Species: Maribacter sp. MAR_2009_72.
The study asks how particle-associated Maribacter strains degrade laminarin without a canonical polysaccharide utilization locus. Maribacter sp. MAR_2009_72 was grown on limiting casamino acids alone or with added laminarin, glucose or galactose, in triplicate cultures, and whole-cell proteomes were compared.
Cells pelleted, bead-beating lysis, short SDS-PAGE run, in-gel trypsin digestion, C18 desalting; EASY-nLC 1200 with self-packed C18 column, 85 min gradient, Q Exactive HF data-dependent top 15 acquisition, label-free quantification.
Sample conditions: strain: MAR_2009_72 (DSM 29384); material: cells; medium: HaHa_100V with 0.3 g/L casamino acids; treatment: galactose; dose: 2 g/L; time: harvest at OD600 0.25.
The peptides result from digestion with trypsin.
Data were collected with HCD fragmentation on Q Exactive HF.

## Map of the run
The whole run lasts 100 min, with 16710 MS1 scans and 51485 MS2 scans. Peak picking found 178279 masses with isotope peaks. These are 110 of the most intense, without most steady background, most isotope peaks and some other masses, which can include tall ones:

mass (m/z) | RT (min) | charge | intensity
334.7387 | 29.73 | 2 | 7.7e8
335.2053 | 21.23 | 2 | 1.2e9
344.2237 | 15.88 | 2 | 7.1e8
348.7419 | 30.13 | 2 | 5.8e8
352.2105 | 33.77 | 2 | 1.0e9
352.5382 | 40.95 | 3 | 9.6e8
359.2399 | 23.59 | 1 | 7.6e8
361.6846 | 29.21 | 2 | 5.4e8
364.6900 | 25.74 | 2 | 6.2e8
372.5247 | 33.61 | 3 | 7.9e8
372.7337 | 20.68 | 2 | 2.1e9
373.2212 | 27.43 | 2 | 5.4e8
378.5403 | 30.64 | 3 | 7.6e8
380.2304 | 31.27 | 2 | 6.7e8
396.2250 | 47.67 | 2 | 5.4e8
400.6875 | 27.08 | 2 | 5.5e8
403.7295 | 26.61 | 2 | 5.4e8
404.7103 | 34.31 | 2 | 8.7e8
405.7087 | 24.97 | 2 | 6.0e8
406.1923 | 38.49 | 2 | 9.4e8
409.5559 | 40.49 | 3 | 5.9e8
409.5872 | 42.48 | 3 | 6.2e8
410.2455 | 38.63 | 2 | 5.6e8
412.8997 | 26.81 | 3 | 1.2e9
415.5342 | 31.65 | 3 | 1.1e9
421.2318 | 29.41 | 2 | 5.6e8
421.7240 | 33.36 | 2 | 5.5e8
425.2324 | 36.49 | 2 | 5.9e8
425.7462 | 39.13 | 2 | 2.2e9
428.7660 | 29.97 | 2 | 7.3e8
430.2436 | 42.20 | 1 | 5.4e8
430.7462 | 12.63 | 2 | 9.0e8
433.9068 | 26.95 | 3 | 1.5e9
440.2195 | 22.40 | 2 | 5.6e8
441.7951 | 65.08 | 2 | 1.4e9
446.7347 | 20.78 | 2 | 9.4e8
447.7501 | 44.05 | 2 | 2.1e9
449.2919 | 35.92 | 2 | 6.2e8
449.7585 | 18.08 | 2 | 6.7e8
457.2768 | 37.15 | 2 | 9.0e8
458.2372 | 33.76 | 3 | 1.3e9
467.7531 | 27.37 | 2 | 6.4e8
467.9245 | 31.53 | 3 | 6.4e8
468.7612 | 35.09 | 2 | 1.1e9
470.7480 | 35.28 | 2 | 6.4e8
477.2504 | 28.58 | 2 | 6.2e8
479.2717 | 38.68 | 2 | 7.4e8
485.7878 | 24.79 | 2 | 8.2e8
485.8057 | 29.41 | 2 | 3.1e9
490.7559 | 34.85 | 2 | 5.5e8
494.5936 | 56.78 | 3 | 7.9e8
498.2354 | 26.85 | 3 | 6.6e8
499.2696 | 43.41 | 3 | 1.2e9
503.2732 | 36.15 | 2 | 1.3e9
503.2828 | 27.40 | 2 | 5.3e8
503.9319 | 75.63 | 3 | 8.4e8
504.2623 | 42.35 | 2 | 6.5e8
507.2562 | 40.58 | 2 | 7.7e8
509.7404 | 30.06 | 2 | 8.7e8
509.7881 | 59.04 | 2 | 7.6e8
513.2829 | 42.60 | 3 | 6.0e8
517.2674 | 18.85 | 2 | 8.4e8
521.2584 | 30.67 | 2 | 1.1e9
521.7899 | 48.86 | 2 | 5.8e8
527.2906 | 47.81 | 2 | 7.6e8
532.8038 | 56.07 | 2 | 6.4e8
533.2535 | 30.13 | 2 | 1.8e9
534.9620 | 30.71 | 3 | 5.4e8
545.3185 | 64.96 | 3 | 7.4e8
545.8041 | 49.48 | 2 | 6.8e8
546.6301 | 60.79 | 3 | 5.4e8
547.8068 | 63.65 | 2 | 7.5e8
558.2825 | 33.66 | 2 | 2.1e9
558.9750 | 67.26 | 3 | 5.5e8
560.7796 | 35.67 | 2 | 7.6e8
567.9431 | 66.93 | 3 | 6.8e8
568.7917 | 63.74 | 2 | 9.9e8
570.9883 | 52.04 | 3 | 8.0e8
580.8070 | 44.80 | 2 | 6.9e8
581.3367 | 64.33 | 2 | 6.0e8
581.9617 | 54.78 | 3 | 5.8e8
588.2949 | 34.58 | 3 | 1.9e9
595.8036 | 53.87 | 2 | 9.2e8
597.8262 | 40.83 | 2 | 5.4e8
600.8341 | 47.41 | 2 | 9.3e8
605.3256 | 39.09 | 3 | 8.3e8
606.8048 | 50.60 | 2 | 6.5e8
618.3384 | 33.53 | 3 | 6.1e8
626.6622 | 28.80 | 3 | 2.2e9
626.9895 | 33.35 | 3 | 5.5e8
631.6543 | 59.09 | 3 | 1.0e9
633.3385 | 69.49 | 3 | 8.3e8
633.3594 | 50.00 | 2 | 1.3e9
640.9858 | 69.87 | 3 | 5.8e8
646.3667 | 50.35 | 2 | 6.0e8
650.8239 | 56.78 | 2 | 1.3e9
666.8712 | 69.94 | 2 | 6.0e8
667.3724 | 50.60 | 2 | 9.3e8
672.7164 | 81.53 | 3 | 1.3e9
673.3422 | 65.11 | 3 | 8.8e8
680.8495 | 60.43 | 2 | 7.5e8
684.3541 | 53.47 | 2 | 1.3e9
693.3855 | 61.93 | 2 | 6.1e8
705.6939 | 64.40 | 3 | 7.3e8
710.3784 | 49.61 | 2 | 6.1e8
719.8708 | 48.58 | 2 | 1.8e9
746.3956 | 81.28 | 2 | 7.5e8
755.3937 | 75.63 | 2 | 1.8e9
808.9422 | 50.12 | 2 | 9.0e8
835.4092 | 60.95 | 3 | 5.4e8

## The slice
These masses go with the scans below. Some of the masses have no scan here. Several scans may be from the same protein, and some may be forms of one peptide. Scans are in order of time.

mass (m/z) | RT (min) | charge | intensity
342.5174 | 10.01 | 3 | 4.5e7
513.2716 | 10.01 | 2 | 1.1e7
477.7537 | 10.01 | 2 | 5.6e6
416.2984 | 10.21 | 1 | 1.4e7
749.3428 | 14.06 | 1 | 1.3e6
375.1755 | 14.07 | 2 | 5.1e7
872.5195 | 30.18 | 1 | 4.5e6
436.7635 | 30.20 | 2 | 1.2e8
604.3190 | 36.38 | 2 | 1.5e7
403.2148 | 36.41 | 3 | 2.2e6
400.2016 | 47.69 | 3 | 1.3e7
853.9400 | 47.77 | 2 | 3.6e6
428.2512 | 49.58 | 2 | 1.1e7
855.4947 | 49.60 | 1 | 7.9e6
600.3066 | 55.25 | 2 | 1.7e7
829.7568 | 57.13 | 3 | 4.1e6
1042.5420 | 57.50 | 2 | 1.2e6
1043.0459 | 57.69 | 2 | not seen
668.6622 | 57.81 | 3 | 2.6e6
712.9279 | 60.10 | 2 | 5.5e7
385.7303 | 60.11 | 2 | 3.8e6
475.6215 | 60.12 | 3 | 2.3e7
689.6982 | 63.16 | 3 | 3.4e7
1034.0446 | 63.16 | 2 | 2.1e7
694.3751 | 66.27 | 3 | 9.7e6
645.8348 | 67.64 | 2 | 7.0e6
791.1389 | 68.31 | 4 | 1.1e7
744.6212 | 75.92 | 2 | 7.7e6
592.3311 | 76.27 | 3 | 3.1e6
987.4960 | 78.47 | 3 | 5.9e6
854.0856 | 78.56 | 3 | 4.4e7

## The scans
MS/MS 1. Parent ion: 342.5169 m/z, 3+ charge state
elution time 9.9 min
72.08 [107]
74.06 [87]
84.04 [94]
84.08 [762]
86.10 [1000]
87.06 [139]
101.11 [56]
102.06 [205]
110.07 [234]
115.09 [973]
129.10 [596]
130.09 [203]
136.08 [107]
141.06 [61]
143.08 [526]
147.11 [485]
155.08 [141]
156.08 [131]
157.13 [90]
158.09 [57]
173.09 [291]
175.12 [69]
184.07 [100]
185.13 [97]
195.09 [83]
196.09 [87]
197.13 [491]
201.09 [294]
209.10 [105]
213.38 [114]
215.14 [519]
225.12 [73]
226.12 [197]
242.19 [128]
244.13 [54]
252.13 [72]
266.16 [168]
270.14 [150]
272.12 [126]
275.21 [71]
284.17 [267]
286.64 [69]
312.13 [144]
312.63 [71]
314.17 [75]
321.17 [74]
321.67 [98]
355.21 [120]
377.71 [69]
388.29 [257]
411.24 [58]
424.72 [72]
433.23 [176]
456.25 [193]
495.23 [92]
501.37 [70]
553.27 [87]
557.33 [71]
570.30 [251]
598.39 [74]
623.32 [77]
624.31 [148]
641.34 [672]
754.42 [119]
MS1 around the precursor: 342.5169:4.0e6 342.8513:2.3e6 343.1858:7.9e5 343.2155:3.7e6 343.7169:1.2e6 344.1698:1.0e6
Hits:
  AAEIANTAHK, 0.99
Peaks accounted for: 74.06 -> y1 2+ | 84.04 -> E-H2O immonium | 84.08 -> K-NH3 immonium | 86.10 -> L/I immonium | 87.06 -> N immonium | 101.11 -> K immonium | 102.06 -> E immonium | 110.07 -> H immonium | 115.09 -> a2 | 129.10 -> y1-H2O | 130.09 -> y1-NH3 | 143.08 -> b2 | 147.11 -> y1 | 155.08 -> internal-TA-H2O | 157.13 -> internal-IA-CO | 173.09 -> internal-TA | 185.13 -> internal-IA | 201.09 -> internal-AE | 209.10 -> internal-AH | 244.13 -> a3 | 266.16 -> y2-H2O | 272.12 -> b3 | 284.17 -> y2 | 314.17 -> internal-AEI | 321.17 -> y6 2+ | 355.21 -> y3 | 377.71 -> y7 2+ | 433.23 -> y8-H2O 2+ | 456.25 -> y4 | 623.32 -> y6-H2O | 624.31 -> y6-NH3 | 641.34 -> y6 | 754.42 -> y7

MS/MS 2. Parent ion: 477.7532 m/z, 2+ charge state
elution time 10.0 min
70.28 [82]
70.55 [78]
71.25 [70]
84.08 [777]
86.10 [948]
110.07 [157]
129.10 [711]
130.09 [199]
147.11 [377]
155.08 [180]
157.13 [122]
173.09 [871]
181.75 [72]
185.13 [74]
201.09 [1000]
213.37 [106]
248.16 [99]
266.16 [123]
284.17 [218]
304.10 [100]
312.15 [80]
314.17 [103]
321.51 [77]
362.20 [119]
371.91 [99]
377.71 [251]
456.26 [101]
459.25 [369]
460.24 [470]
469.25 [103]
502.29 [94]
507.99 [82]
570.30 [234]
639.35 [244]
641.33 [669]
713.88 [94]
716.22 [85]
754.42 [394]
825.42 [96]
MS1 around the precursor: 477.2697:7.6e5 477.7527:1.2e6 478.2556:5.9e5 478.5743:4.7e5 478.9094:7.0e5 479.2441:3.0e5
Against scan 1, the neutral mass is about 71.04 Da lighter. The two peak together, so the shorter may have broken off the longer in the ion source. The peaks in common include scan 1's y1, y2, y4, y6, y7 and y7 2+. Shifted by that mass: that scan's b3 to 201.09 (b2 here).
Hits:
  AEIANTAHK, 0.99
Peaks accounted for: 84.08 -> K-NH3 immonium | 86.10 -> L/I immonium | 110.07 -> H immonium | 129.10 -> y1-H2O | 130.09 -> y1-NH3 | 147.11 -> y1 | 157.13 -> internal-IA-CO | 173.09 -> a2 | 185.13 -> internal-IA | 201.09 -> b2 | 266.16 -> y2-H2O | 284.17 -> y2 | 314.17 -> b3 | 377.71 -> y7 2+ | 456.26 -> y4 | 570.30 -> y5 | 641.33 -> y6 | 754.42 -> y7

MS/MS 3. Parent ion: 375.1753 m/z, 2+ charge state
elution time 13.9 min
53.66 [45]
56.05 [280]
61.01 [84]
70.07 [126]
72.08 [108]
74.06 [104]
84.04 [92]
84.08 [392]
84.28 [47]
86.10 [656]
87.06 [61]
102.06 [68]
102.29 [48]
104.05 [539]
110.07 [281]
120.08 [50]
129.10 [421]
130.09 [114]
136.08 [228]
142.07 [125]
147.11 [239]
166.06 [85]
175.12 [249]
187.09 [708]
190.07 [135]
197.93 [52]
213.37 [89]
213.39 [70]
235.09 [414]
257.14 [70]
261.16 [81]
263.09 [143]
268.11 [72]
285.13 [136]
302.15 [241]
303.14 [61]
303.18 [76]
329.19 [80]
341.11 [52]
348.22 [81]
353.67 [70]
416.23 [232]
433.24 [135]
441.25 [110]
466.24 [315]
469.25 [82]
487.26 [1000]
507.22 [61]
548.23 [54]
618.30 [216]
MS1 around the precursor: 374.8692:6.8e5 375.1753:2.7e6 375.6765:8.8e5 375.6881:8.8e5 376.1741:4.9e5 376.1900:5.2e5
Hits:
  MMASGPR, 0.99
Peaks accounted for: 70.07 -> P immonium | 104.05 -> M immonium | 175.12 -> y1 | 235.09 -> a2 | 263.09 -> b2 | 329.19 -> y3 | 416.23 -> y4 | 469.25 -> y5-H2O | 487.26 -> y5 | 618.30 -> y6

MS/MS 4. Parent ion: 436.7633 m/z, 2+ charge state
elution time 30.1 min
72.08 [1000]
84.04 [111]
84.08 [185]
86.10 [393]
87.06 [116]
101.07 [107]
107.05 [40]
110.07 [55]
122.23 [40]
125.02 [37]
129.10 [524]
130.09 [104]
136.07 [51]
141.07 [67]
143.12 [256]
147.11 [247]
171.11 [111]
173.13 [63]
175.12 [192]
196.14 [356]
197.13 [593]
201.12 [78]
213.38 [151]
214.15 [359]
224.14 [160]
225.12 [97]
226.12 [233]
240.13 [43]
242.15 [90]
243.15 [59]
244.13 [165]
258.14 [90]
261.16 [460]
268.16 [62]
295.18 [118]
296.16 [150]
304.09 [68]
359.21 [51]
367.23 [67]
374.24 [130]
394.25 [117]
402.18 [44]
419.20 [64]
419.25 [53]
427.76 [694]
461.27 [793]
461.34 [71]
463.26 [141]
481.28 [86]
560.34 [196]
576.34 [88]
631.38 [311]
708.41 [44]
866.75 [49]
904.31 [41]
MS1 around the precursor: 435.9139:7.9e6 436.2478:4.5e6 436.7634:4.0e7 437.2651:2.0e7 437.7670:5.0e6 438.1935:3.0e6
Hits:
  QLAVSLNK, 0.99
Peaks accounted for: 72.08 -> V immonium | 84.04 -> Q-NH3 immonium | 84.08 -> K-NH3 immonium | 86.10 -> L/I immonium | 87.06 -> N immonium | 101.07 -> a1 | 129.10 -> y1-H2O | 130.09 -> y1-NH3 | 143.12 -> internal-AV-CO | 147.11 -> y1 | 171.11 -> internal-AV | 173.13 -> internal-SL-CO | 201.12 -> internal-SL | 214.15 -> a2 | 224.14 -> b2-H2O | 225.12 -> b2-NH3 | 240.13 -> internal-AVS-H2O | 242.15 -> b2 | 243.15 -> y2-H2O | 244.13 -> y2-NH3 | 258.14 -> internal-AVS | 261.16 -> y2 | 295.18 -> b3-H2O | 296.16 -> b3-NH3 | 374.24 -> y3 | 394.25 -> b4-H2O | 427.76 -> precursor-H2O 2+ | 461.27 -> y4 | 481.28 -> b5-H2O | 560.34 -> y5 | 631.38 -> y6 | 708.41 -> b7-H2O

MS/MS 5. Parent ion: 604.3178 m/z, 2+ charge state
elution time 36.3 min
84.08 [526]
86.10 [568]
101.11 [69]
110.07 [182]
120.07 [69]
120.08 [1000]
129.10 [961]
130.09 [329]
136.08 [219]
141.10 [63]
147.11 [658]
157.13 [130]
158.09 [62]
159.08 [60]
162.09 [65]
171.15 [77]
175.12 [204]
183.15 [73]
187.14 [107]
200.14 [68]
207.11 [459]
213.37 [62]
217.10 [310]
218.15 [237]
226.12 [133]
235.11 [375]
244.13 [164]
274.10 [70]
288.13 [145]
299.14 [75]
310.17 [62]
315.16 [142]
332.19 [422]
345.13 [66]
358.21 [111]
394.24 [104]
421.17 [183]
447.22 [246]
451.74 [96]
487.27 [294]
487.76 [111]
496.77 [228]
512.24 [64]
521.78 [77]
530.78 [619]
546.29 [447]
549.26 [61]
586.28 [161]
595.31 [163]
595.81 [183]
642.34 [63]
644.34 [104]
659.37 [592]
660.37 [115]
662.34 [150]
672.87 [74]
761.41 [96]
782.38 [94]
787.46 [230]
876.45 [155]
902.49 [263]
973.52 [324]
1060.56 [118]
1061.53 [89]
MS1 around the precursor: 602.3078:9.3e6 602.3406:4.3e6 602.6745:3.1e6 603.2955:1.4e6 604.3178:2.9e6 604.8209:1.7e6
Hits:
  FSADKLVDNAK, 0.99
Peaks accounted for: 84.08 -> K-NH3 immonium | 86.10 -> L/I immonium | 101.11 -> K immonium | 120.08 -> F immonium | 129.10 -> y1-H2O | 130.09 -> y1-NH3 | 147.11 -> y1 | 159.08 -> internal-SA | 200.14 -> y2-H2O | 207.11 -> a2 | 217.10 -> b2-H2O | 218.15 -> y2 | 235.11 -> b2 | 244.13 -> internal-DK | 274.10 -> internal-SAD | 288.13 -> b3-H2O | 315.16 -> y3-NH3 | 332.19 -> y3 | 394.24 -> y7 2+ | 421.17 -> b4 | 447.22 -> y4 | 451.74 -> y8 2+ | 487.27 -> y9 2+ | 521.78 -> y10-H2O 2+ | 530.78 -> y10 2+ | 546.29 -> y5 | 549.26 -> b5 | 595.31 -> precursor-H2O 2+ | 595.81 -> precursor-NH3 2+ | 642.34 -> y6-NH3 | 644.34 -> b6-H2O | 659.37 -> y6 | 662.34 -> b6 | 761.41 -> b7 | 787.46 -> y7 | 876.45 -> b8 | 902.49 -> y8 | 973.52 -> y9 | 1060.56 -> y10 | 1061.53 -> b10

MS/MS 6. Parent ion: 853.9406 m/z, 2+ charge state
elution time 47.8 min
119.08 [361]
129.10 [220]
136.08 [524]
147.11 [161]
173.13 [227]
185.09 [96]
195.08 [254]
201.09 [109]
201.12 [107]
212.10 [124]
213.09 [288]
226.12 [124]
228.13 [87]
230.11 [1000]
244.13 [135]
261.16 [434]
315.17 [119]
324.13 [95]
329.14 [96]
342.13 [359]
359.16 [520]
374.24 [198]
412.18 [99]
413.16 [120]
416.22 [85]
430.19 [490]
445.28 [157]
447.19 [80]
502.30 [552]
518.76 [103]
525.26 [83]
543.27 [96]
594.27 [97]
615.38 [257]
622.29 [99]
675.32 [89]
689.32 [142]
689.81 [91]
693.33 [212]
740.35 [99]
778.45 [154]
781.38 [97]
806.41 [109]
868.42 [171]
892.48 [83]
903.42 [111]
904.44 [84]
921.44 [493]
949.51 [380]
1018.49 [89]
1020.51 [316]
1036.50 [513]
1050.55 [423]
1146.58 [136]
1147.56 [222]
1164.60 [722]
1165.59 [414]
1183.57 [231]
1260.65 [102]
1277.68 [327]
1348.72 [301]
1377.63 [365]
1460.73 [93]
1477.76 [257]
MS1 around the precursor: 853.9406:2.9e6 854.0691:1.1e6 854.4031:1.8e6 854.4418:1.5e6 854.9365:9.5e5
Hits:
  TQEALNTGNYLGAINK, 0.99
Peaks accounted for: 129.10 -> y1-H2O | 136.08 -> Y immonium | 147.11 -> y1 | 201.09 -> internal-EA | 212.10 -> b2-H2O | 213.09 -> b2-NH3 | 228.13 -> internal-LN | 230.11 -> b2 | 244.13 -> y2-NH3 | 261.16 -> y2 | 329.14 -> internal-QEA | 342.13 -> b3-NH3 | 359.16 -> b3 | 374.24 -> y3 | 412.18 -> b4-H2O | 413.16 -> b4-NH3 | 430.19 -> b4 | 445.28 -> y4 | 502.30 -> y5 | 525.26 -> b5-H2O | 543.27 -> b5 | 615.38 -> y6 | 740.35 -> b7-H2O | 778.45 -> y7 | 892.48 -> y8 | 949.51 -> y9 | 1050.55 -> y10 | 1164.60 -> y11 | 1260.65 -> y12-NH3 | 1277.68 -> y12 | 1348.72 -> y13 | 1460.73 -> y14-NH3 | 1477.76 -> y14

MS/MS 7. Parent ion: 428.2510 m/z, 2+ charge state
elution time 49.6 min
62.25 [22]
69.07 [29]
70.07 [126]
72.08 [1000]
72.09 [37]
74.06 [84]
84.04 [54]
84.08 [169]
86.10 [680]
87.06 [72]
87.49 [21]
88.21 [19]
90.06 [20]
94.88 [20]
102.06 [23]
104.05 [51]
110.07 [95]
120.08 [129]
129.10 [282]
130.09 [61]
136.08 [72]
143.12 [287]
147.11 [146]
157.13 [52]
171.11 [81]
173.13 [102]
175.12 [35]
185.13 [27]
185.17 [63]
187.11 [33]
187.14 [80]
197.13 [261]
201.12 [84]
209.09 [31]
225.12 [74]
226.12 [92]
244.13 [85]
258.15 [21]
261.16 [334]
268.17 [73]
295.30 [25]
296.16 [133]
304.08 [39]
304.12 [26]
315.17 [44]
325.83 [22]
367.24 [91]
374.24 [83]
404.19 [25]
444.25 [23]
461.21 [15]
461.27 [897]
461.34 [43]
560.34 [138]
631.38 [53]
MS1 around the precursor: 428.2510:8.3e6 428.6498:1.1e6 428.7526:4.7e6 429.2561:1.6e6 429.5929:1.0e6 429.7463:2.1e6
Compared with scan 4, this peptide measures about 17.02 Da lighter. Recurring here: that scan's y1, y2, y3, y4, y5 and y6. Shifted by that mass: that scan's b2 to 225.12.
Hits:
  [Gln->pyro-Glu]-QLAVSLNK, 0.99
Peaks accounted for: 72.08 -> V immonium | 84.04 -> a1 | 84.08 -> K-NH3 immonium | 86.10 -> L/I immonium | 87.06 -> N immonium | 129.10 -> y1-H2O | 130.09 -> y1-NH3 | 143.12 -> internal-AV-CO | 147.11 -> y1 | 157.13 -> internal-LA-CO | 171.11 -> internal-AV | 173.13 -> internal-SL-CO | 185.13 -> internal-LA | 187.11 -> internal-VS | 197.13 -> a2 | 201.12 -> internal-SL | 225.12 -> b2 | 244.13 -> y2-NH3 | 261.16 -> y2 | 268.17 -> a3 | 296.16 -> b3 | 315.17 -> internal-SLN | 374.24 -> y3 | 444.25 -> y4-NH3 | 461.27 -> y4 | 560.34 -> y5 | 631.38 -> y6

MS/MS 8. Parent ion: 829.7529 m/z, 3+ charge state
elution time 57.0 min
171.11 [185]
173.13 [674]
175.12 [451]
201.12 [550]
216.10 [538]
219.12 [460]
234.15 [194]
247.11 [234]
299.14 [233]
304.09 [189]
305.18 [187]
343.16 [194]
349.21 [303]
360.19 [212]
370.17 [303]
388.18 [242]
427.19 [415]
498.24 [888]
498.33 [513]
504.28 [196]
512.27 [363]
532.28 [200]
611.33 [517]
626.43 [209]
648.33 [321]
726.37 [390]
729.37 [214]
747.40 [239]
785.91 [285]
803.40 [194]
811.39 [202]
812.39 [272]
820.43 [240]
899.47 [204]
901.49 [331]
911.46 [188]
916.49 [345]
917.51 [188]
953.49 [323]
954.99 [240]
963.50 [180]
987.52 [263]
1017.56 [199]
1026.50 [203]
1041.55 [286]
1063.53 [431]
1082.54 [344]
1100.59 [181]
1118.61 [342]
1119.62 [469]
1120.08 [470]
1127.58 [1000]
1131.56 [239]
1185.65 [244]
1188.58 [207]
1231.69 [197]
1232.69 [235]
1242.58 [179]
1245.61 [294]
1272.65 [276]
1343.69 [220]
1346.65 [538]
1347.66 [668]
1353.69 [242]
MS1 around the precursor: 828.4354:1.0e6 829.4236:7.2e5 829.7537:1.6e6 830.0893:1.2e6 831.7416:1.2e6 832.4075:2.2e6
Hits:
  NTTAILAQNNVTYENIDVYTTK with an M+1 precursor, 0.85
  another sequence or form, 0.15
Peaks accounted for: 216.10 -> b2 | 299.14 -> b3-H2O | 349.21 -> y3 | 370.17 -> b4-H2O | 388.18 -> b4 | 512.27 -> y4 | 726.37 -> y6 | 953.49 -> y8 | 1082.54 -> y9 | 1245.61 -> y10 | 1346.65 -> y11 | 1347.66 -> y11 iso1

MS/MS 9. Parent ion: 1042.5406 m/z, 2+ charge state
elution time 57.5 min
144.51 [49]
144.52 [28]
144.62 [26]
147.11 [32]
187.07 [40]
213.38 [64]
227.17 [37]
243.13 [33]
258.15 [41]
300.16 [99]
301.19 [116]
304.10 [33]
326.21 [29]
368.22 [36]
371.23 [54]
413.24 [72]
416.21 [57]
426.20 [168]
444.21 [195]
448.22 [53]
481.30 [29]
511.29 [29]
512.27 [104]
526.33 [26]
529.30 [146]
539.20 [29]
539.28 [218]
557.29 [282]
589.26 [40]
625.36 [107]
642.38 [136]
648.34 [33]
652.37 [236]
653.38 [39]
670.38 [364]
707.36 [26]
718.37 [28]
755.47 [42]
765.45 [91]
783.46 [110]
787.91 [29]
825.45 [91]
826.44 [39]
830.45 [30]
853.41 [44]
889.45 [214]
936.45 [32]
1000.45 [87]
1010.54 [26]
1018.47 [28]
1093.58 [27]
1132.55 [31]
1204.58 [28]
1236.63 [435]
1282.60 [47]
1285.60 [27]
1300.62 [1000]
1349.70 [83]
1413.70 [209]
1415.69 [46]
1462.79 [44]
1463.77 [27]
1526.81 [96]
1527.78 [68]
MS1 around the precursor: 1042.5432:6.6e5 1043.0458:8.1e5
Hits:
  SGIGEIIIPANEPGSSIM[Oxidation]PGK with an M+1 precursor, 0.99
Peaks accounted for: 147.11 -> y1 | 187.07 -> internal-GE | 227.17 -> internal-II | 243.13 -> internal-EI | 258.15 -> b3 | 300.16 -> internal-IGE | 301.19 -> y3 | 413.24 -> internal-IGEI | 416.21 -> a5 | 426.20 -> b5-H2O | 444.21 -> b5 | 448.22 -> y4 | 529.30 -> a6 | 539.28 -> b6-H2O | 557.29 -> b6 | 589.26 -> internal-PGSSIM[Oxidation] | 642.38 -> a7 | 648.34 -> y6 | 652.37 -> b7-H2O | 670.38 -> b7 | 707.36 -> y14 2+ | 755.47 -> a8 | 765.45 -> b8-H2O | 783.46 -> b8 | 825.45 -> y9-CH4SO | 889.45 -> y9 | 1018.47 -> y10 | 1132.55 -> y11 | 1236.63 -> y13-CH4SO | 1282.60 -> y13-H2O | 1300.62 -> y13 | 1413.70 -> y14 | 1462.79 -> y15-CH4SO | 1526.81 -> y15

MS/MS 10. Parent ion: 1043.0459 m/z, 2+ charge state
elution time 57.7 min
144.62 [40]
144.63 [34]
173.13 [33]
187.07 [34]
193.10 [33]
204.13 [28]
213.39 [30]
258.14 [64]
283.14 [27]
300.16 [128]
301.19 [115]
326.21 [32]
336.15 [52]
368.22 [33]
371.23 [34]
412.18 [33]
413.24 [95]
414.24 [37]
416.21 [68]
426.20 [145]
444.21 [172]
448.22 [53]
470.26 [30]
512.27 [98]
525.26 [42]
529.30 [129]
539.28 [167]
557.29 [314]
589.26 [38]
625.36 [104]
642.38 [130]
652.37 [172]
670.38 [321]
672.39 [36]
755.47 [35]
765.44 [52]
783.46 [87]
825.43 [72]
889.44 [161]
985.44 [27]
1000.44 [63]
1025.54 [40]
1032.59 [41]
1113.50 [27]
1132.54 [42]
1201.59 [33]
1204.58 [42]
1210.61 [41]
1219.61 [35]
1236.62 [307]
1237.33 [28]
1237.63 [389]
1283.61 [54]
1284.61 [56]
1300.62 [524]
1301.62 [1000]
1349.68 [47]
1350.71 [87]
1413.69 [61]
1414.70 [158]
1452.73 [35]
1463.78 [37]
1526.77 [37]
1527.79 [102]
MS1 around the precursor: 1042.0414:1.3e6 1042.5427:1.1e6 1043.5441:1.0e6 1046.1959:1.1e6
Hits:
  SGIGEIIIPANEPGSSIM[Oxidation]PGK with an M+2 precursor, 0.99
Peaks accounted for: 204.13 -> y2 | 258.14 -> b3 | 283.14 -> internal-PAN | 300.16 -> internal-IGE | 301.19 -> y3 | 412.18 -> internal-PANE | 413.24 -> internal-IGEI | 416.21 -> a5 | 426.20 -> b5-H2O | 444.21 -> b5 | 448.22 -> y4 | 529.30 -> a6 | 539.28 -> b6-H2O | 557.29 -> b6 | 589.26 -> internal-PGSSIM[Oxidation] | 642.38 -> a7 | 652.37 -> b7-H2O | 670.38 -> b7 | 755.47 -> a8 | 765.44 -> b8-H2O | 783.46 -> b8 | 889.44 -> y9 | 1132.54 -> y11 | 1236.62 -> y13-CH4SO | 1237.63 -> y13-CH4SO iso1 | 1283.61 -> y13-NH3 | 1284.61 -> y13-NH3 iso1 | 1300.62 -> y13 | 1301.62 -> y13 iso1 | 1413.69 -> y14 | 1414.70 -> y14 iso1 | 1526.77 -> y15 | 1527.79 -> y15 iso1

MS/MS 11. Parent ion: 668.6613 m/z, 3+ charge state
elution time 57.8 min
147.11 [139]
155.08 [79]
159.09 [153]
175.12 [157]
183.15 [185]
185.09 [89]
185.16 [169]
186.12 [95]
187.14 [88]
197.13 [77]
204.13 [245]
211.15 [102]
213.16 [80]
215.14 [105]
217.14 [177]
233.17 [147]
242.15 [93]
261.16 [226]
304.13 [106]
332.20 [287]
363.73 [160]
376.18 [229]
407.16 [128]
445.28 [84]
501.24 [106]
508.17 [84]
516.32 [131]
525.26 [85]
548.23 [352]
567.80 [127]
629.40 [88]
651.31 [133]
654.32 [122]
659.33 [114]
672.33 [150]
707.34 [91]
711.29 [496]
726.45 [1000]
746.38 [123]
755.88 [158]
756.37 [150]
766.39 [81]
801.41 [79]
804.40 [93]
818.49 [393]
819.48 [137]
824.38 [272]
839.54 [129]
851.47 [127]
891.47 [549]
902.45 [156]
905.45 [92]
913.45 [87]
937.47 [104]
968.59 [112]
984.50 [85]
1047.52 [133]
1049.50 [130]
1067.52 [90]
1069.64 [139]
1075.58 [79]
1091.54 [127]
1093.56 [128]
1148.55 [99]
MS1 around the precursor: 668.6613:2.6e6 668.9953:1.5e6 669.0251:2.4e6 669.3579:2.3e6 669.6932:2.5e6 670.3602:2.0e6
Hits:
  IGKFDANYGTLLYGDGN[Deamidated]GK, 0.90
Peaks accounted for: 147.11 -> y1 | 186.12 -> y2-H2O | 204.13 -> y2 | 376.18 -> y4 | 525.26 -> b10-H2O 2+ | 548.23 -> y6 | 711.29 -> y7 | 746.38 -> b7 | 824.38 -> y8 | 937.47 -> y9 | 1049.50 -> b10-H2O | 1067.52 -> b10

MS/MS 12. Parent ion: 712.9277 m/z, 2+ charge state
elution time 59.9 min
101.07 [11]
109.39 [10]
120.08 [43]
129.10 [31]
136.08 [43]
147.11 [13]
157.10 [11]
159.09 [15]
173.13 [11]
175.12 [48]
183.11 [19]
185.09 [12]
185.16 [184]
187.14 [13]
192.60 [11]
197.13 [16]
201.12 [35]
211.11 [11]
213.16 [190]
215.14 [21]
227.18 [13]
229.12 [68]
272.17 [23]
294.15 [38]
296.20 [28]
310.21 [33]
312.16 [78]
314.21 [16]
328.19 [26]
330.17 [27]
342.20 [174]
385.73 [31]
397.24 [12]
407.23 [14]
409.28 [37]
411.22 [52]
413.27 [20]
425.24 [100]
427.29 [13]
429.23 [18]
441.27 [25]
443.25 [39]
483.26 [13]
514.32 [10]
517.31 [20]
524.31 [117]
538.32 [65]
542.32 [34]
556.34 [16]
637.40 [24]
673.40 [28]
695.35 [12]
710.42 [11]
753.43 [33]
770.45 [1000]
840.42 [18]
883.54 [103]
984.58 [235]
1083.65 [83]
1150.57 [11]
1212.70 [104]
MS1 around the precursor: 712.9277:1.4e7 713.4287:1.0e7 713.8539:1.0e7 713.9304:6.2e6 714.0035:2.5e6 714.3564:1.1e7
Hits:
  IVEVTIPGVTQLR, 0.99
Peaks accounted for: 101.07 -> Q immonium | 129.10 -> internal-GV-CO | 157.10 -> internal-GV | 173.13 -> internal-VT-CO | 175.12 -> y1 | 183.11 -> internal-VT-H2O | 185.16 -> a2 | 187.14 -> internal-TI-CO | 197.13 -> internal-TI-H2O | 201.12 -> internal-VT | 211.11 -> internal-VE-H2O | 213.16 -> b2 | 215.14 -> internal-TI | 229.12 -> internal-VE | 312.16 -> internal-EVT-H2O | 314.21 -> a3 | 328.19 -> internal-VEV | 330.17 -> internal-EVT | 342.20 -> b3 | 385.73 -> y7 2+ | 413.27 -> a4 | 429.23 -> internal-VEVT | 441.27 -> b4 | 443.25 -> internal-EVTI | 483.26 -> internal-PGVTQ | 514.32 -> a5 | 517.31 -> y4 | 524.31 -> b5-H2O | 542.32 -> b5 | 637.40 -> b6-H2O | 673.40 -> y6 | 753.43 -> y7-NH3 | 770.45 -> y7 | 883.54 -> y8 | 984.58 -> y9 | 1083.65 -> y10 | 1212.70 -> y11

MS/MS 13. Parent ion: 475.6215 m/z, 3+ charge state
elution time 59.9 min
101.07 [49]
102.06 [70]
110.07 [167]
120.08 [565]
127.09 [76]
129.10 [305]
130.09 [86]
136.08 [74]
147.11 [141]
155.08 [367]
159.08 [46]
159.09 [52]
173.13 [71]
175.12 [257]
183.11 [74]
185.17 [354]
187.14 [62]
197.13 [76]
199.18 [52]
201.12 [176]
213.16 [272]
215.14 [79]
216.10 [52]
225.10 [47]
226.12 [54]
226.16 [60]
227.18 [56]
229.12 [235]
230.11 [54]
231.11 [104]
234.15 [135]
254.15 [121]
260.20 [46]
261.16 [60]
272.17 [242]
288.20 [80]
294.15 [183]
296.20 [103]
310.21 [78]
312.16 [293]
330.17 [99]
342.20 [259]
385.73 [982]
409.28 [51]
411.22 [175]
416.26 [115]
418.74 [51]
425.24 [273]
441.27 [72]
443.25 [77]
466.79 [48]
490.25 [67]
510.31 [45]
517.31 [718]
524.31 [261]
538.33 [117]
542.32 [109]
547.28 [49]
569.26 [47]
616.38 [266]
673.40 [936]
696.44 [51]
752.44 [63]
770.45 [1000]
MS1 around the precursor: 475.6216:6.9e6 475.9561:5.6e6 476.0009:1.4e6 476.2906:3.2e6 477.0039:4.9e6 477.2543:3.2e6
Same neutral mass as scan 12, in a different charge state and at about the same time. Recurring here: that scan's b3, b4, b5, y1, y4, y6, y7 and y7 2+.
Hits:
  IVEVTIPGVTQLR, 0.99
Peaks accounted for: 101.07 -> Q immonium | 102.06 -> E immonium | 127.09 -> internal-PG-CO | 155.08 -> internal-PG | 173.13 -> internal-VT-CO | 175.12 -> y1 | 183.11 -> internal-VT-H2O | 185.17 -> a2 | 187.14 -> internal-TI-CO | 197.13 -> internal-TI-H2O | 201.12 -> internal-VT | 213.16 -> b2 | 215.14 -> internal-TI | 229.12 -> internal-VE | 230.11 -> internal-TQ | 254.15 -> internal-PGV | 288.20 -> y2 | 312.16 -> internal-EVT-H2O | 330.17 -> internal-EVT | 342.20 -> b3 | 385.73 -> y7 2+ | 416.26 -> y3 | 441.27 -> b4 | 443.25 -> internal-EVTI | 517.31 -> y4 | 524.31 -> b5-H2O | 542.32 -> b5 | 616.38 -> y5 | 673.40 -> y6 | 770.45 -> y7

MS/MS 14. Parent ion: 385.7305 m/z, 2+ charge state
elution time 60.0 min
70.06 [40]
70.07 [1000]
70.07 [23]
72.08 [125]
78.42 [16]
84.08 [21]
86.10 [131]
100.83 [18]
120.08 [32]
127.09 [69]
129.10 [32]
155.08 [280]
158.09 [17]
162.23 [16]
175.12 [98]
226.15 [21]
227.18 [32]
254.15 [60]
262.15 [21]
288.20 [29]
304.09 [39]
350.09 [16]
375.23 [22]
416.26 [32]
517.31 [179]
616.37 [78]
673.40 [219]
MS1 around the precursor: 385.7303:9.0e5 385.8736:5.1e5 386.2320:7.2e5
Relative to scan 12, the neutral mass is about 654.39 Da lighter. The two peak together, so the shorter may have broken off the longer in the ion source. The peaks in common include scan 12's y1, y4 and y6.
Hits:
  PGVTQLR, 0.99
Peaks accounted for: 70.07 -> P immonium | 72.08 -> V immonium | 86.10 -> L/I immonium | 127.09 -> a2 | 155.08 -> b2 | 158.09 -> y1-NH3 | 175.12 -> y1 | 226.15 -> a3 | 254.15 -> b3 | 288.20 -> y2 | 416.26 -> y3 | 517.31 -> y4 | 616.37 -> y5 | 673.40 -> y6

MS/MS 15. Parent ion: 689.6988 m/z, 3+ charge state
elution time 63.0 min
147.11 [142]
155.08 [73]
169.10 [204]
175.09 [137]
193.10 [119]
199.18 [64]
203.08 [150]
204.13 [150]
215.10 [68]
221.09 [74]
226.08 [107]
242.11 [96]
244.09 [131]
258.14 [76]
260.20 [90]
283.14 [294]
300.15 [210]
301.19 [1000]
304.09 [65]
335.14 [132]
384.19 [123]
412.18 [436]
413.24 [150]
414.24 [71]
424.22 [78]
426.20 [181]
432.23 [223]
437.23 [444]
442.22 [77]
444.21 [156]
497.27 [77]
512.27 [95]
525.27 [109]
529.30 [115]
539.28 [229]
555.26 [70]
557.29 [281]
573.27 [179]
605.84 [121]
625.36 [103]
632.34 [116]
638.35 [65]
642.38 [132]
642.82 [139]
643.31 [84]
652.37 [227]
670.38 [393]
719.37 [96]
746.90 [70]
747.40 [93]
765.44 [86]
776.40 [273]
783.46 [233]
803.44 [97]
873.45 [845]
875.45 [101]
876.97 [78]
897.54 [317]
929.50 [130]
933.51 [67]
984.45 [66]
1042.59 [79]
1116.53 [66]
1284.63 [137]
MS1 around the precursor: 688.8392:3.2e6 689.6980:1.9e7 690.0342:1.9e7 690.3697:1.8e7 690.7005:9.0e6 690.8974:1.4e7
Hits:
  SGIGEIIIPANEPGSSIMPGK, 0.99
Peaks accounted for: 147.11 -> y1 | 155.08 -> internal-PG | 169.10 -> internal-PA | 204.13 -> y2 | 226.08 -> internal-NE-H2O | 242.11 -> internal-PGS | 244.09 -> internal-NE | 258.14 -> b3 | 283.14 -> internal-PAN | 300.15 -> internal-IGE | 301.19 -> y3 | 412.18 -> internal-PANE | 413.24 -> internal-IGEI | 426.20 -> b5-H2O | 432.23 -> y4 | 437.23 -> y9 2+ | 444.21 -> b5 | 529.30 -> a6 | 539.28 -> b6-H2O | 557.29 -> b6 | 573.27 -> internal-PGSSIM | 632.34 -> y6 | 642.38 -> a7 | 642.82 -> y13 2+ | 652.37 -> b7-H2O | 670.38 -> b7 | 719.37 -> y7 | 765.44 -> b8-H2O | 776.40 -> y8 | 783.46 -> b8 | 803.44 -> y16-H2O 2+ | 873.45 -> y9 | 876.97 -> y17 2+ | 1116.53 -> y11 | 1284.63 -> y13

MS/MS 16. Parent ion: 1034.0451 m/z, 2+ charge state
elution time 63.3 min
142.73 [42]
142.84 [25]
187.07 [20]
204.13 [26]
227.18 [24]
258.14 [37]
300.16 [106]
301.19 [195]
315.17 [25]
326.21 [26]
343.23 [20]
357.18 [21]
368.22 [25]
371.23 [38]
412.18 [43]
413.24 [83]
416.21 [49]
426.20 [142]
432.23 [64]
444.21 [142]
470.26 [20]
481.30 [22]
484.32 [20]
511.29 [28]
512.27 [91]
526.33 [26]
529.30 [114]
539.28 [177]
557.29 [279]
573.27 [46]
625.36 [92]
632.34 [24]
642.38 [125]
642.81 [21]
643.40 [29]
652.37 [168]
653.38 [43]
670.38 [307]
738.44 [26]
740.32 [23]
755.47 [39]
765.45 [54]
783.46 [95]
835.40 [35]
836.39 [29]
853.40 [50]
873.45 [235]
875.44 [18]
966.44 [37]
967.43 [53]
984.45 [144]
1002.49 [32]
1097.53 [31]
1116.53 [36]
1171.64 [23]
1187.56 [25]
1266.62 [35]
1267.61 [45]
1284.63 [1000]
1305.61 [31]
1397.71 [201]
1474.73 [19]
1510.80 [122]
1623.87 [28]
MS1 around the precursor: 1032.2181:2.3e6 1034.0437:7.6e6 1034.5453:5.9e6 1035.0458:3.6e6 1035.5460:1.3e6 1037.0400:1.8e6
Same neutral mass as scan 15, in a different charge state and at about the same time. Recurring here: scan 15's y2, y3, y4, y6, y9, y11, y13 and y13 2+.
Hits:
  SGIGEIIIPANEPGSSIMPGK, 0.99
Peaks accounted for: 187.07 -> internal-GE | 204.13 -> y2 | 227.18 -> internal-II | 258.14 -> b3 | 300.16 -> internal-IGE | 301.19 -> y3 | 315.17 -> b4 | 357.18 -> internal-GIGE | 412.18 -> internal-PANE | 413.24 -> internal-IGEI | 416.21 -> a5 | 426.20 -> b5-H2O | 432.23 -> y4 | 444.21 -> b5 | 529.30 -> a6 | 539.28 -> b6-H2O | 557.29 -> b6 | 573.27 -> internal-PGSSIM | 632.34 -> y6 | 642.38 -> a7 | 642.81 -> y13 2+ | 652.37 -> b7-H2O | 670.38 -> b7 | 755.47 -> a8 | 765.45 -> b8-H2O | 783.46 -> b8 | 873.45 -> y9 | 1002.49 -> y10 | 1116.53 -> y11 | 1187.56 -> y12 | 1266.62 -> y13-H2O | 1267.61 -> y13-H2O iso1 | 1284.63 -> y13 | 1397.71 -> y14 | 1510.80 -> y15 | 1623.87 -> y16

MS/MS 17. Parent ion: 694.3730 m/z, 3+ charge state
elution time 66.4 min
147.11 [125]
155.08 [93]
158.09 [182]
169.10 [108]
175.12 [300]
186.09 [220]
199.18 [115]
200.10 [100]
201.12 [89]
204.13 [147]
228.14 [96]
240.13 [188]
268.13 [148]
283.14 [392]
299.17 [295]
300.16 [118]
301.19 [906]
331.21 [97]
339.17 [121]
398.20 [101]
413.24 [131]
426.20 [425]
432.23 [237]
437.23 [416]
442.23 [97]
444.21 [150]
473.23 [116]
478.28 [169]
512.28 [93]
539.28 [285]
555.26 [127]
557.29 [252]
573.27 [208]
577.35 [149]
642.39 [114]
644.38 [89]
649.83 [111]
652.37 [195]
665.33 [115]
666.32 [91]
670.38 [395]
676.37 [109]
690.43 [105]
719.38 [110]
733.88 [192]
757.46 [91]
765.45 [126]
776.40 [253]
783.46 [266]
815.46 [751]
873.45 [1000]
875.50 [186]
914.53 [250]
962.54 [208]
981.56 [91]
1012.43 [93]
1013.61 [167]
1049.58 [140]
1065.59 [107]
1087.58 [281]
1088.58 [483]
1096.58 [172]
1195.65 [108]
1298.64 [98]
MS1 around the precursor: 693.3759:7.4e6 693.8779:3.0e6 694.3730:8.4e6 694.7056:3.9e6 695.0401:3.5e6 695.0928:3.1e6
Compared with scan 16, this peptide measures about 14.02 Da heavier. Shared peaks include scan 16's b5, b6, b7, b8, y2, y3, y4 and y9. Shifted by that mass, divided by the ion's charge: that scan's y13 to 1298.64, y13 2+ to 649.83.
Hits:
  SGIGEIIIPANE[Methyl]PGSSIMPGK, 0.90
Peaks accounted for: 147.11 -> y1 | 155.08 -> internal-PG | 158.09 -> internal-AN-CO | 169.10 -> internal-PA | 186.09 -> internal-AN | 201.12 -> internal-SI | 204.13 -> y2 | 228.14 -> internal-GIG | 240.13 -> b3-H2O | 283.14 -> internal-PAN | 300.16 -> internal-IGE | 301.19 -> y3 | 413.24 -> internal-IGEI | 426.20 -> b5-H2O | 432.23 -> y4 | 437.23 -> y9 2+ | 442.23 -> internal-PGSSI | 444.21 -> b5 | 539.28 -> b6-H2O | 557.29 -> b6 | 573.27 -> internal-PGSSIM | 649.83 -> y13 2+ | 652.37 -> b7-H2O | 670.38 -> b7 | 719.38 -> y7 | 765.45 -> b8-H2O | 776.40 -> y8 | 783.46 -> b8 | 873.45 -> y9 | 1065.59 -> b11 | 1298.64 -> y13

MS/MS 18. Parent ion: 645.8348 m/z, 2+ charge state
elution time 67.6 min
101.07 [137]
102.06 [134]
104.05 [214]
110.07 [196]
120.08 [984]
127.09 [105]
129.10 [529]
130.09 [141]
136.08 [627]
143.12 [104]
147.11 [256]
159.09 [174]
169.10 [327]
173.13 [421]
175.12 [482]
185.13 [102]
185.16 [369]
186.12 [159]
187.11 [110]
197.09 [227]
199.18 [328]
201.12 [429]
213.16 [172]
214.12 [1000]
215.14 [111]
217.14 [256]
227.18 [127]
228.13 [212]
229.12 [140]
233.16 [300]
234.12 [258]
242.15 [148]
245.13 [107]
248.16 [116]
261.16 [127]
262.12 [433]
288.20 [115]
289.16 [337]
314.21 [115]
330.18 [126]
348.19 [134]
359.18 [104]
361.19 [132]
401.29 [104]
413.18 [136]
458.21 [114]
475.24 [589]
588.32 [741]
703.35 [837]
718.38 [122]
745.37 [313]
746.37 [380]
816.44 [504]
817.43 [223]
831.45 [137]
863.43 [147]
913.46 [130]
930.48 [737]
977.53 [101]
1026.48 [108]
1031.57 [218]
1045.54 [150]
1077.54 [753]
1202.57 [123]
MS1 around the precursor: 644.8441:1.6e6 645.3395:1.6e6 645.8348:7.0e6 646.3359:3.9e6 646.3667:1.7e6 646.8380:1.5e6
Hits:
  VNFNLDIWNR, 0.99
Peaks accounted for: 120.08 -> F immonium | 159.09 -> W immonium | 175.12 -> y1 | 186.12 -> a2 | 197.09 -> b2-NH3 | 201.12 -> internal-LD-CO | 214.12 -> b2 | 228.13 -> internal-NL | 229.12 -> internal-LD | 234.12 -> internal-NF-CO | 262.12 -> internal-NF | 289.16 -> y2 | 361.19 -> b3 | 458.21 -> b4-NH3 | 475.24 -> y3 | 588.32 -> b5 | 913.46 -> y7-NH3 | 930.48 -> y7 | 1077.54 -> y8

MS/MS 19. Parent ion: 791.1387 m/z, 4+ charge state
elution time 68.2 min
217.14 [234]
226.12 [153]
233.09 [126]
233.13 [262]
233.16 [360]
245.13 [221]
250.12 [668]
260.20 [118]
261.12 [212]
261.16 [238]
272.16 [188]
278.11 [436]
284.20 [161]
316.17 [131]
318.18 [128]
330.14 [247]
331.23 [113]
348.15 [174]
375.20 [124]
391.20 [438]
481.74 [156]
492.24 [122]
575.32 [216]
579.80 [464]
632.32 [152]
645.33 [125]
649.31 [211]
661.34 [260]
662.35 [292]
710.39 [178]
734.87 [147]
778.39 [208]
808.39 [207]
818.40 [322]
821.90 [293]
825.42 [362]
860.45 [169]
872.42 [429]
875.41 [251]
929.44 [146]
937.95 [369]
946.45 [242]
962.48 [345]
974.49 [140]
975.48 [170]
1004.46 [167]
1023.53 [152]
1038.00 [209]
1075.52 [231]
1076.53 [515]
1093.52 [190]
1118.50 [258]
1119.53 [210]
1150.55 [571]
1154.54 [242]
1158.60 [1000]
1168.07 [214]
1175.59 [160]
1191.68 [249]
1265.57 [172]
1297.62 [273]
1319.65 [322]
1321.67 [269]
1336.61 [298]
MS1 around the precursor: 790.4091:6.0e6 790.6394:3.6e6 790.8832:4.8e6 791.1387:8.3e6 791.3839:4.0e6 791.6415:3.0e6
Hits:
  NYLTGIYPYSIMTSSFYPVHDNQHALK with an M+2 precursor, 0.95
Peaks accounted for: 217.14 -> internal-IM-CO | 233.09 -> internal-MT | 233.13 -> internal-YP-CO | 245.13 -> internal-IM | 250.12 -> a2 | 260.20 -> y2 | 261.12 -> internal-YP | 272.16 -> internal-LTG | 278.11 -> b2 | 330.14 -> internal-PYS-H2O | 331.23 -> y3 | 348.15 -> internal-PYS | 391.20 -> b3 | 481.74 -> y8 2+ | 492.24 -> b4 | 579.80 -> y10 2+ | 645.33 -> b6-NH3 | 661.34 -> y11 2+ | 662.35 -> b6 | 710.39 -> y6 | 734.87 -> y12 2+ | 778.39 -> y13 2+ | 808.39 -> b7-NH3 | 821.90 -> y14 2+ | 825.42 -> b7 | 872.42 -> y15 2+ | 929.44 -> y16-NH3 2+ | 937.95 -> y16 2+ | 962.48 -> y8 | 1038.00 -> y18 2+ | 1119.53 -> y19 2+ | 1158.60 -> y10 | 1297.62 -> y22-NH3 2+ | 1321.67 -> y11

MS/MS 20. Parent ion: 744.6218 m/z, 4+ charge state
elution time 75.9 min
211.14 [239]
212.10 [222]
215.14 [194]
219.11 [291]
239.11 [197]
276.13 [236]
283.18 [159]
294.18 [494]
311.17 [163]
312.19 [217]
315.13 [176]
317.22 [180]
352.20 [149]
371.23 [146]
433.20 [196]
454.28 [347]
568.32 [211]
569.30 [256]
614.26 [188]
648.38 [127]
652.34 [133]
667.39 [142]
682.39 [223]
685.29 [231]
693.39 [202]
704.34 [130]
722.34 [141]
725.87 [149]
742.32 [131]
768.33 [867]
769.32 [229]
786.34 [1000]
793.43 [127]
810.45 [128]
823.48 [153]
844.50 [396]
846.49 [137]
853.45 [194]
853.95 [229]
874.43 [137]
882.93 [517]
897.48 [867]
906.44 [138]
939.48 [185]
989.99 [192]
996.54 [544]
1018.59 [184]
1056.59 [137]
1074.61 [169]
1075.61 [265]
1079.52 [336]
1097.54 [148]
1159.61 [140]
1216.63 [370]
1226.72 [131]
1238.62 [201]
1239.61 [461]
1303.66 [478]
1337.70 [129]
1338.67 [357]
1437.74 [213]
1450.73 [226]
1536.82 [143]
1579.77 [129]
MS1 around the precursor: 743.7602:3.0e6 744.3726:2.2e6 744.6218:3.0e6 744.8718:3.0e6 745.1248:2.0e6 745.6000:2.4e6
Hits:
  THLM[Oxidation]DATPLTLGQEFSGYVSQLDHGLK with an M+1 precursor, 0.99
Peaks accounted for: 211.14 -> internal-PL | 215.14 -> internal-LT | 239.11 -> b2 | 294.18 -> internal-TPL-H2O | 312.19 -> internal-TPL | 315.13 -> internal-GQE | 317.22 -> y3 | 352.20 -> b3 | 433.20 -> b8-H2O 2+ | 454.28 -> y4 | 569.30 -> y5 | 614.26 -> b5 | 652.34 -> y12 2+ | 682.39 -> y6 | 685.29 -> b6 | 722.34 -> b7-CH4SO | 725.87 -> y13 2+ | 768.33 -> b7-H2O | 786.34 -> b7 | 793.43 -> y7-NH3 | 810.45 -> y7 | 874.43 -> y16-NH3 2+ | 882.93 -> y16 2+ | 897.48 -> y8 | 939.48 -> y17 2+ | 989.99 -> y18 2+ | 996.54 -> y9 | 1079.52 -> b10-H2O | 1097.54 -> b10 | 1159.61 -> y10 | 1216.63 -> y11 | 1238.62 -> y23 2+ | 1303.66 -> y12 | 1450.73 -> y13 | 1579.77 -> y14

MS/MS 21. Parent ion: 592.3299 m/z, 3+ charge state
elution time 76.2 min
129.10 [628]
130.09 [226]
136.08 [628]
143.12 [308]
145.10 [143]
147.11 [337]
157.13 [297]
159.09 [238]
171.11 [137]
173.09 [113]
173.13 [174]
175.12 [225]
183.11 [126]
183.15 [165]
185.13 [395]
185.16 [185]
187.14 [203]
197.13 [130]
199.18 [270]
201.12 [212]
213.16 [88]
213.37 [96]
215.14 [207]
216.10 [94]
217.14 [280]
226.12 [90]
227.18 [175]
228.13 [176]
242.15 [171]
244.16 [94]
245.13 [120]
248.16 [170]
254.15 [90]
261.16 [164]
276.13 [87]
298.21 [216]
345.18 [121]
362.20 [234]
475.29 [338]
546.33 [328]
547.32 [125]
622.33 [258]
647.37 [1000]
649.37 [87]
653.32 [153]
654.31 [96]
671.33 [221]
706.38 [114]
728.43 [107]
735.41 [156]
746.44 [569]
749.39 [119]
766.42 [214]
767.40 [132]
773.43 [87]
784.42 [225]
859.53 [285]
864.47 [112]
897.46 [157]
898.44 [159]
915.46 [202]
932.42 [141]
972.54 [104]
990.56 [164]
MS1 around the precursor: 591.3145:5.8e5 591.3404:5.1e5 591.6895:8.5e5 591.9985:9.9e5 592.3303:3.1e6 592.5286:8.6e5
Hits:
  ELLNNSLMLVTALNTK with an M+1 precursor, 0.99
Peaks accounted for: 129.10 -> y1-H2O | 130.09 -> y1-NH3 | 147.11 -> y1 | 157.13 -> internal-AL-CO | 173.09 -> y3-NH3 2+ | 173.13 -> internal-SL-CO | 183.11 -> internal-SL-H2O | 185.13 -> internal-AL | 185.16 -> internal-LV-CO | 199.18 -> internal-LL-CO | 201.12 -> internal-SL | 213.16 -> internal-LV | 215.14 -> a2 | 216.10 -> internal-NT | 217.14 -> internal-LM-CO | 227.18 -> internal-LL | 228.13 -> internal-LN | 245.13 -> internal-LM | 248.16 -> y2 | 345.18 -> y3-NH3 | 362.20 -> y3 | 475.29 -> y4 | 546.33 -> y5 | 647.37 -> y6 | 653.32 -> b6-H2O | 654.31 -> b6-NH3 | 671.33 -> b6 | 728.43 -> y7-H2O | 746.44 -> y7 | 767.40 -> b7-NH3 | 784.42 -> b7 | 859.53 -> y8 | 897.46 -> b8-H2O | 898.44 -> b8-NH3 | 915.46 -> b8 | 990.56 -> y9

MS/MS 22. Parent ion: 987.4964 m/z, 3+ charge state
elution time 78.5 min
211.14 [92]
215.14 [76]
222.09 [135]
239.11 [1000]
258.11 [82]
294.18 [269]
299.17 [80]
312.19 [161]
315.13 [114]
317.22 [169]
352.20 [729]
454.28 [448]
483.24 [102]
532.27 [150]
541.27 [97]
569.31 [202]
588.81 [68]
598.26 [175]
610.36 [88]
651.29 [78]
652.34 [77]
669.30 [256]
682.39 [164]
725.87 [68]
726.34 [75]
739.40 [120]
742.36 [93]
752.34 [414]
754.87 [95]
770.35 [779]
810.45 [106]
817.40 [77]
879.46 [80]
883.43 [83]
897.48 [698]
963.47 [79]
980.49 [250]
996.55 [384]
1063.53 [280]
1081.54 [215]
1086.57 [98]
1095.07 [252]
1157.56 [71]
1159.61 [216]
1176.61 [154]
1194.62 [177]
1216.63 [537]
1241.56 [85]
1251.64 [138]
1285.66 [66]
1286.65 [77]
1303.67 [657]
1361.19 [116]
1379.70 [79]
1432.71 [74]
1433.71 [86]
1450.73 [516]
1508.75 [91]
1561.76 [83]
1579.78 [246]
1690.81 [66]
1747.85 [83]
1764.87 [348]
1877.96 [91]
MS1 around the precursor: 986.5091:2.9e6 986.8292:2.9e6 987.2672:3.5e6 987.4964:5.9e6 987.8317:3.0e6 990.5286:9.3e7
Hits:
  THLMDATPLTLGQEFSGYVSQLDHGLK with an M+2 precursor, 0.99
Peaks accounted for: 211.14 -> internal-PL | 215.14 -> internal-LT | 239.11 -> b2 | 258.11 -> internal-QE | 294.18 -> internal-TPL-H2O | 299.17 -> internal-LGQ | 312.19 -> internal-TPL | 315.13 -> internal-GQE | 317.22 -> y3 | 352.20 -> b3 | 454.28 -> y4 | 483.24 -> b4 | 532.27 -> b10-H2O 2+ | 541.27 -> b10 2+ | 569.31 -> y5 | 588.81 -> b11-H2O 2+ | 598.26 -> b5 | 610.36 -> internal-PLTLGQ | 651.29 -> b6-H2O | 652.34 -> y12 2+ | 669.30 -> b6 | 682.39 -> y6 | 725.87 -> y13 2+ | 742.36 -> a7 | 752.34 -> b7-H2O | 754.87 -> b14 2+ | 770.35 -> b7 | 810.45 -> y7 | 879.46 -> y8-H2O | 897.48 -> y8 | 980.49 -> b9 | 996.55 -> y9 | 1063.53 -> b10-H2O | 1081.54 -> b10 | 1095.07 -> y20 2+ | 1159.61 -> y10 | 1176.61 -> b11-H2O | 1194.62 -> b11 | 1216.63 -> y11 | 1251.64 -> b12 | 1285.66 -> y12-H2O | 1303.67 -> y12 | 1379.70 -> b13 | 1432.71 -> y13-H2O | 1433.71 -> y13-NH3 | 1450.73 -> y13 | 1508.75 -> b14 | 1561.76 -> y14-H2O | 1579.78 -> y14 | 1690.81 -> y15-NH3 | 1764.87 -> y16 | 1877.96 -> y17

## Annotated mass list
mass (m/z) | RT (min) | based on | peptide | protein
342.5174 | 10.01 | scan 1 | AAEIANTAHK | fumC
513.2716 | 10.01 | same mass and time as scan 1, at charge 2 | AAEIANTAHK | fumC
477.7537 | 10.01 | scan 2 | AEIANTAHK | fumC
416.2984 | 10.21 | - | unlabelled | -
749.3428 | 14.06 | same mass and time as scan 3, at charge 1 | MMASGPR | fumC
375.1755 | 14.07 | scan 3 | MMASGPR | fumC
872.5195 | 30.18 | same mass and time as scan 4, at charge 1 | QLAVSLNK | fumC
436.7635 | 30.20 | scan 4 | QLAVSLNK | fumC
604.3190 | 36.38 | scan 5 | FSADKLVDNAK | -
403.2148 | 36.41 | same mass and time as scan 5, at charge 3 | FSADKLVDNAK | -
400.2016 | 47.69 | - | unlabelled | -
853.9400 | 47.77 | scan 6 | TQEALNTGNYLGAINK | -
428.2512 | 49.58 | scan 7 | [Gln->pyro-Glu]-QLAVSLNK | fumC
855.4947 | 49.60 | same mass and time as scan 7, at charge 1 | [Gln->pyro-Glu]-QLAVSLNK | fumC
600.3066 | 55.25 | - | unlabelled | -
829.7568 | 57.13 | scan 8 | NTTAILAQNNVTYENIDVYTTK with an M+1 precursor | -
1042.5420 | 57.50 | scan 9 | SGIGEIIIPANEPGSSIM[Oxidation]PGK with an M+1 precursor | fumC
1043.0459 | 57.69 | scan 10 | SGIGEIIIPANEPGSSIM[Oxidation]PGK with an M+2 precursor | fumC
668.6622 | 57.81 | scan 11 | IGKFDANYGTLLYGDGN[Deamidated]GK | -
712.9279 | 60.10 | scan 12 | IVEVTIPGVTQLR | fumC
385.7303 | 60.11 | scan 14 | PGVTQLR | fumC
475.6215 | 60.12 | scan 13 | IVEVTIPGVTQLR | fumC
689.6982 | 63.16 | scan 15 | SGIGEIIIPANEPGSSIMPGK | fumC
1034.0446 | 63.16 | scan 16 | SGIGEIIIPANEPGSSIMPGK | fumC
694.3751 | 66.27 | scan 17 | SGIGEIIIPANE[Methyl]PGSSIMPGK | fumC
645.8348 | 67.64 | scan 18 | VNFNLDIWNR | -
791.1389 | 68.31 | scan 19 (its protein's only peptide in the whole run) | NYLTGIYPYSIMTSSFYPVHDNQHALK with an M+2 precursor | Septum formation inhibitor Maf (A0A1H4RKQ4) (rests on one peptide)
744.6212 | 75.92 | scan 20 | THLM[Oxidation]DATPLTLGQEFSGYVSQLDHGLK with an M+1 precursor | fumC
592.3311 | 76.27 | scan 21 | ELLNNSLMLVTALNTK with an M+1 precursor | fumC
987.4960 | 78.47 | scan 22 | THLMDATPLTLGQEFSGYVSQLDHGLK with an M+2 precursor | fumC
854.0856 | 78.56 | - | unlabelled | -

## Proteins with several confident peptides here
- Scans 1, 2, 3, 4, 7, 9, 10, 12, 13, 14, 15, 16, 17, 20, 21 and 22: 9 peptides of Fumarate hydratase class II (fumC, A0ABY0UHR4, Maribacter dokdonensis). These scans cover residues 157-169, 188-214, 284-291, 298-325, 401-416 and 422-431 of its 466 residues.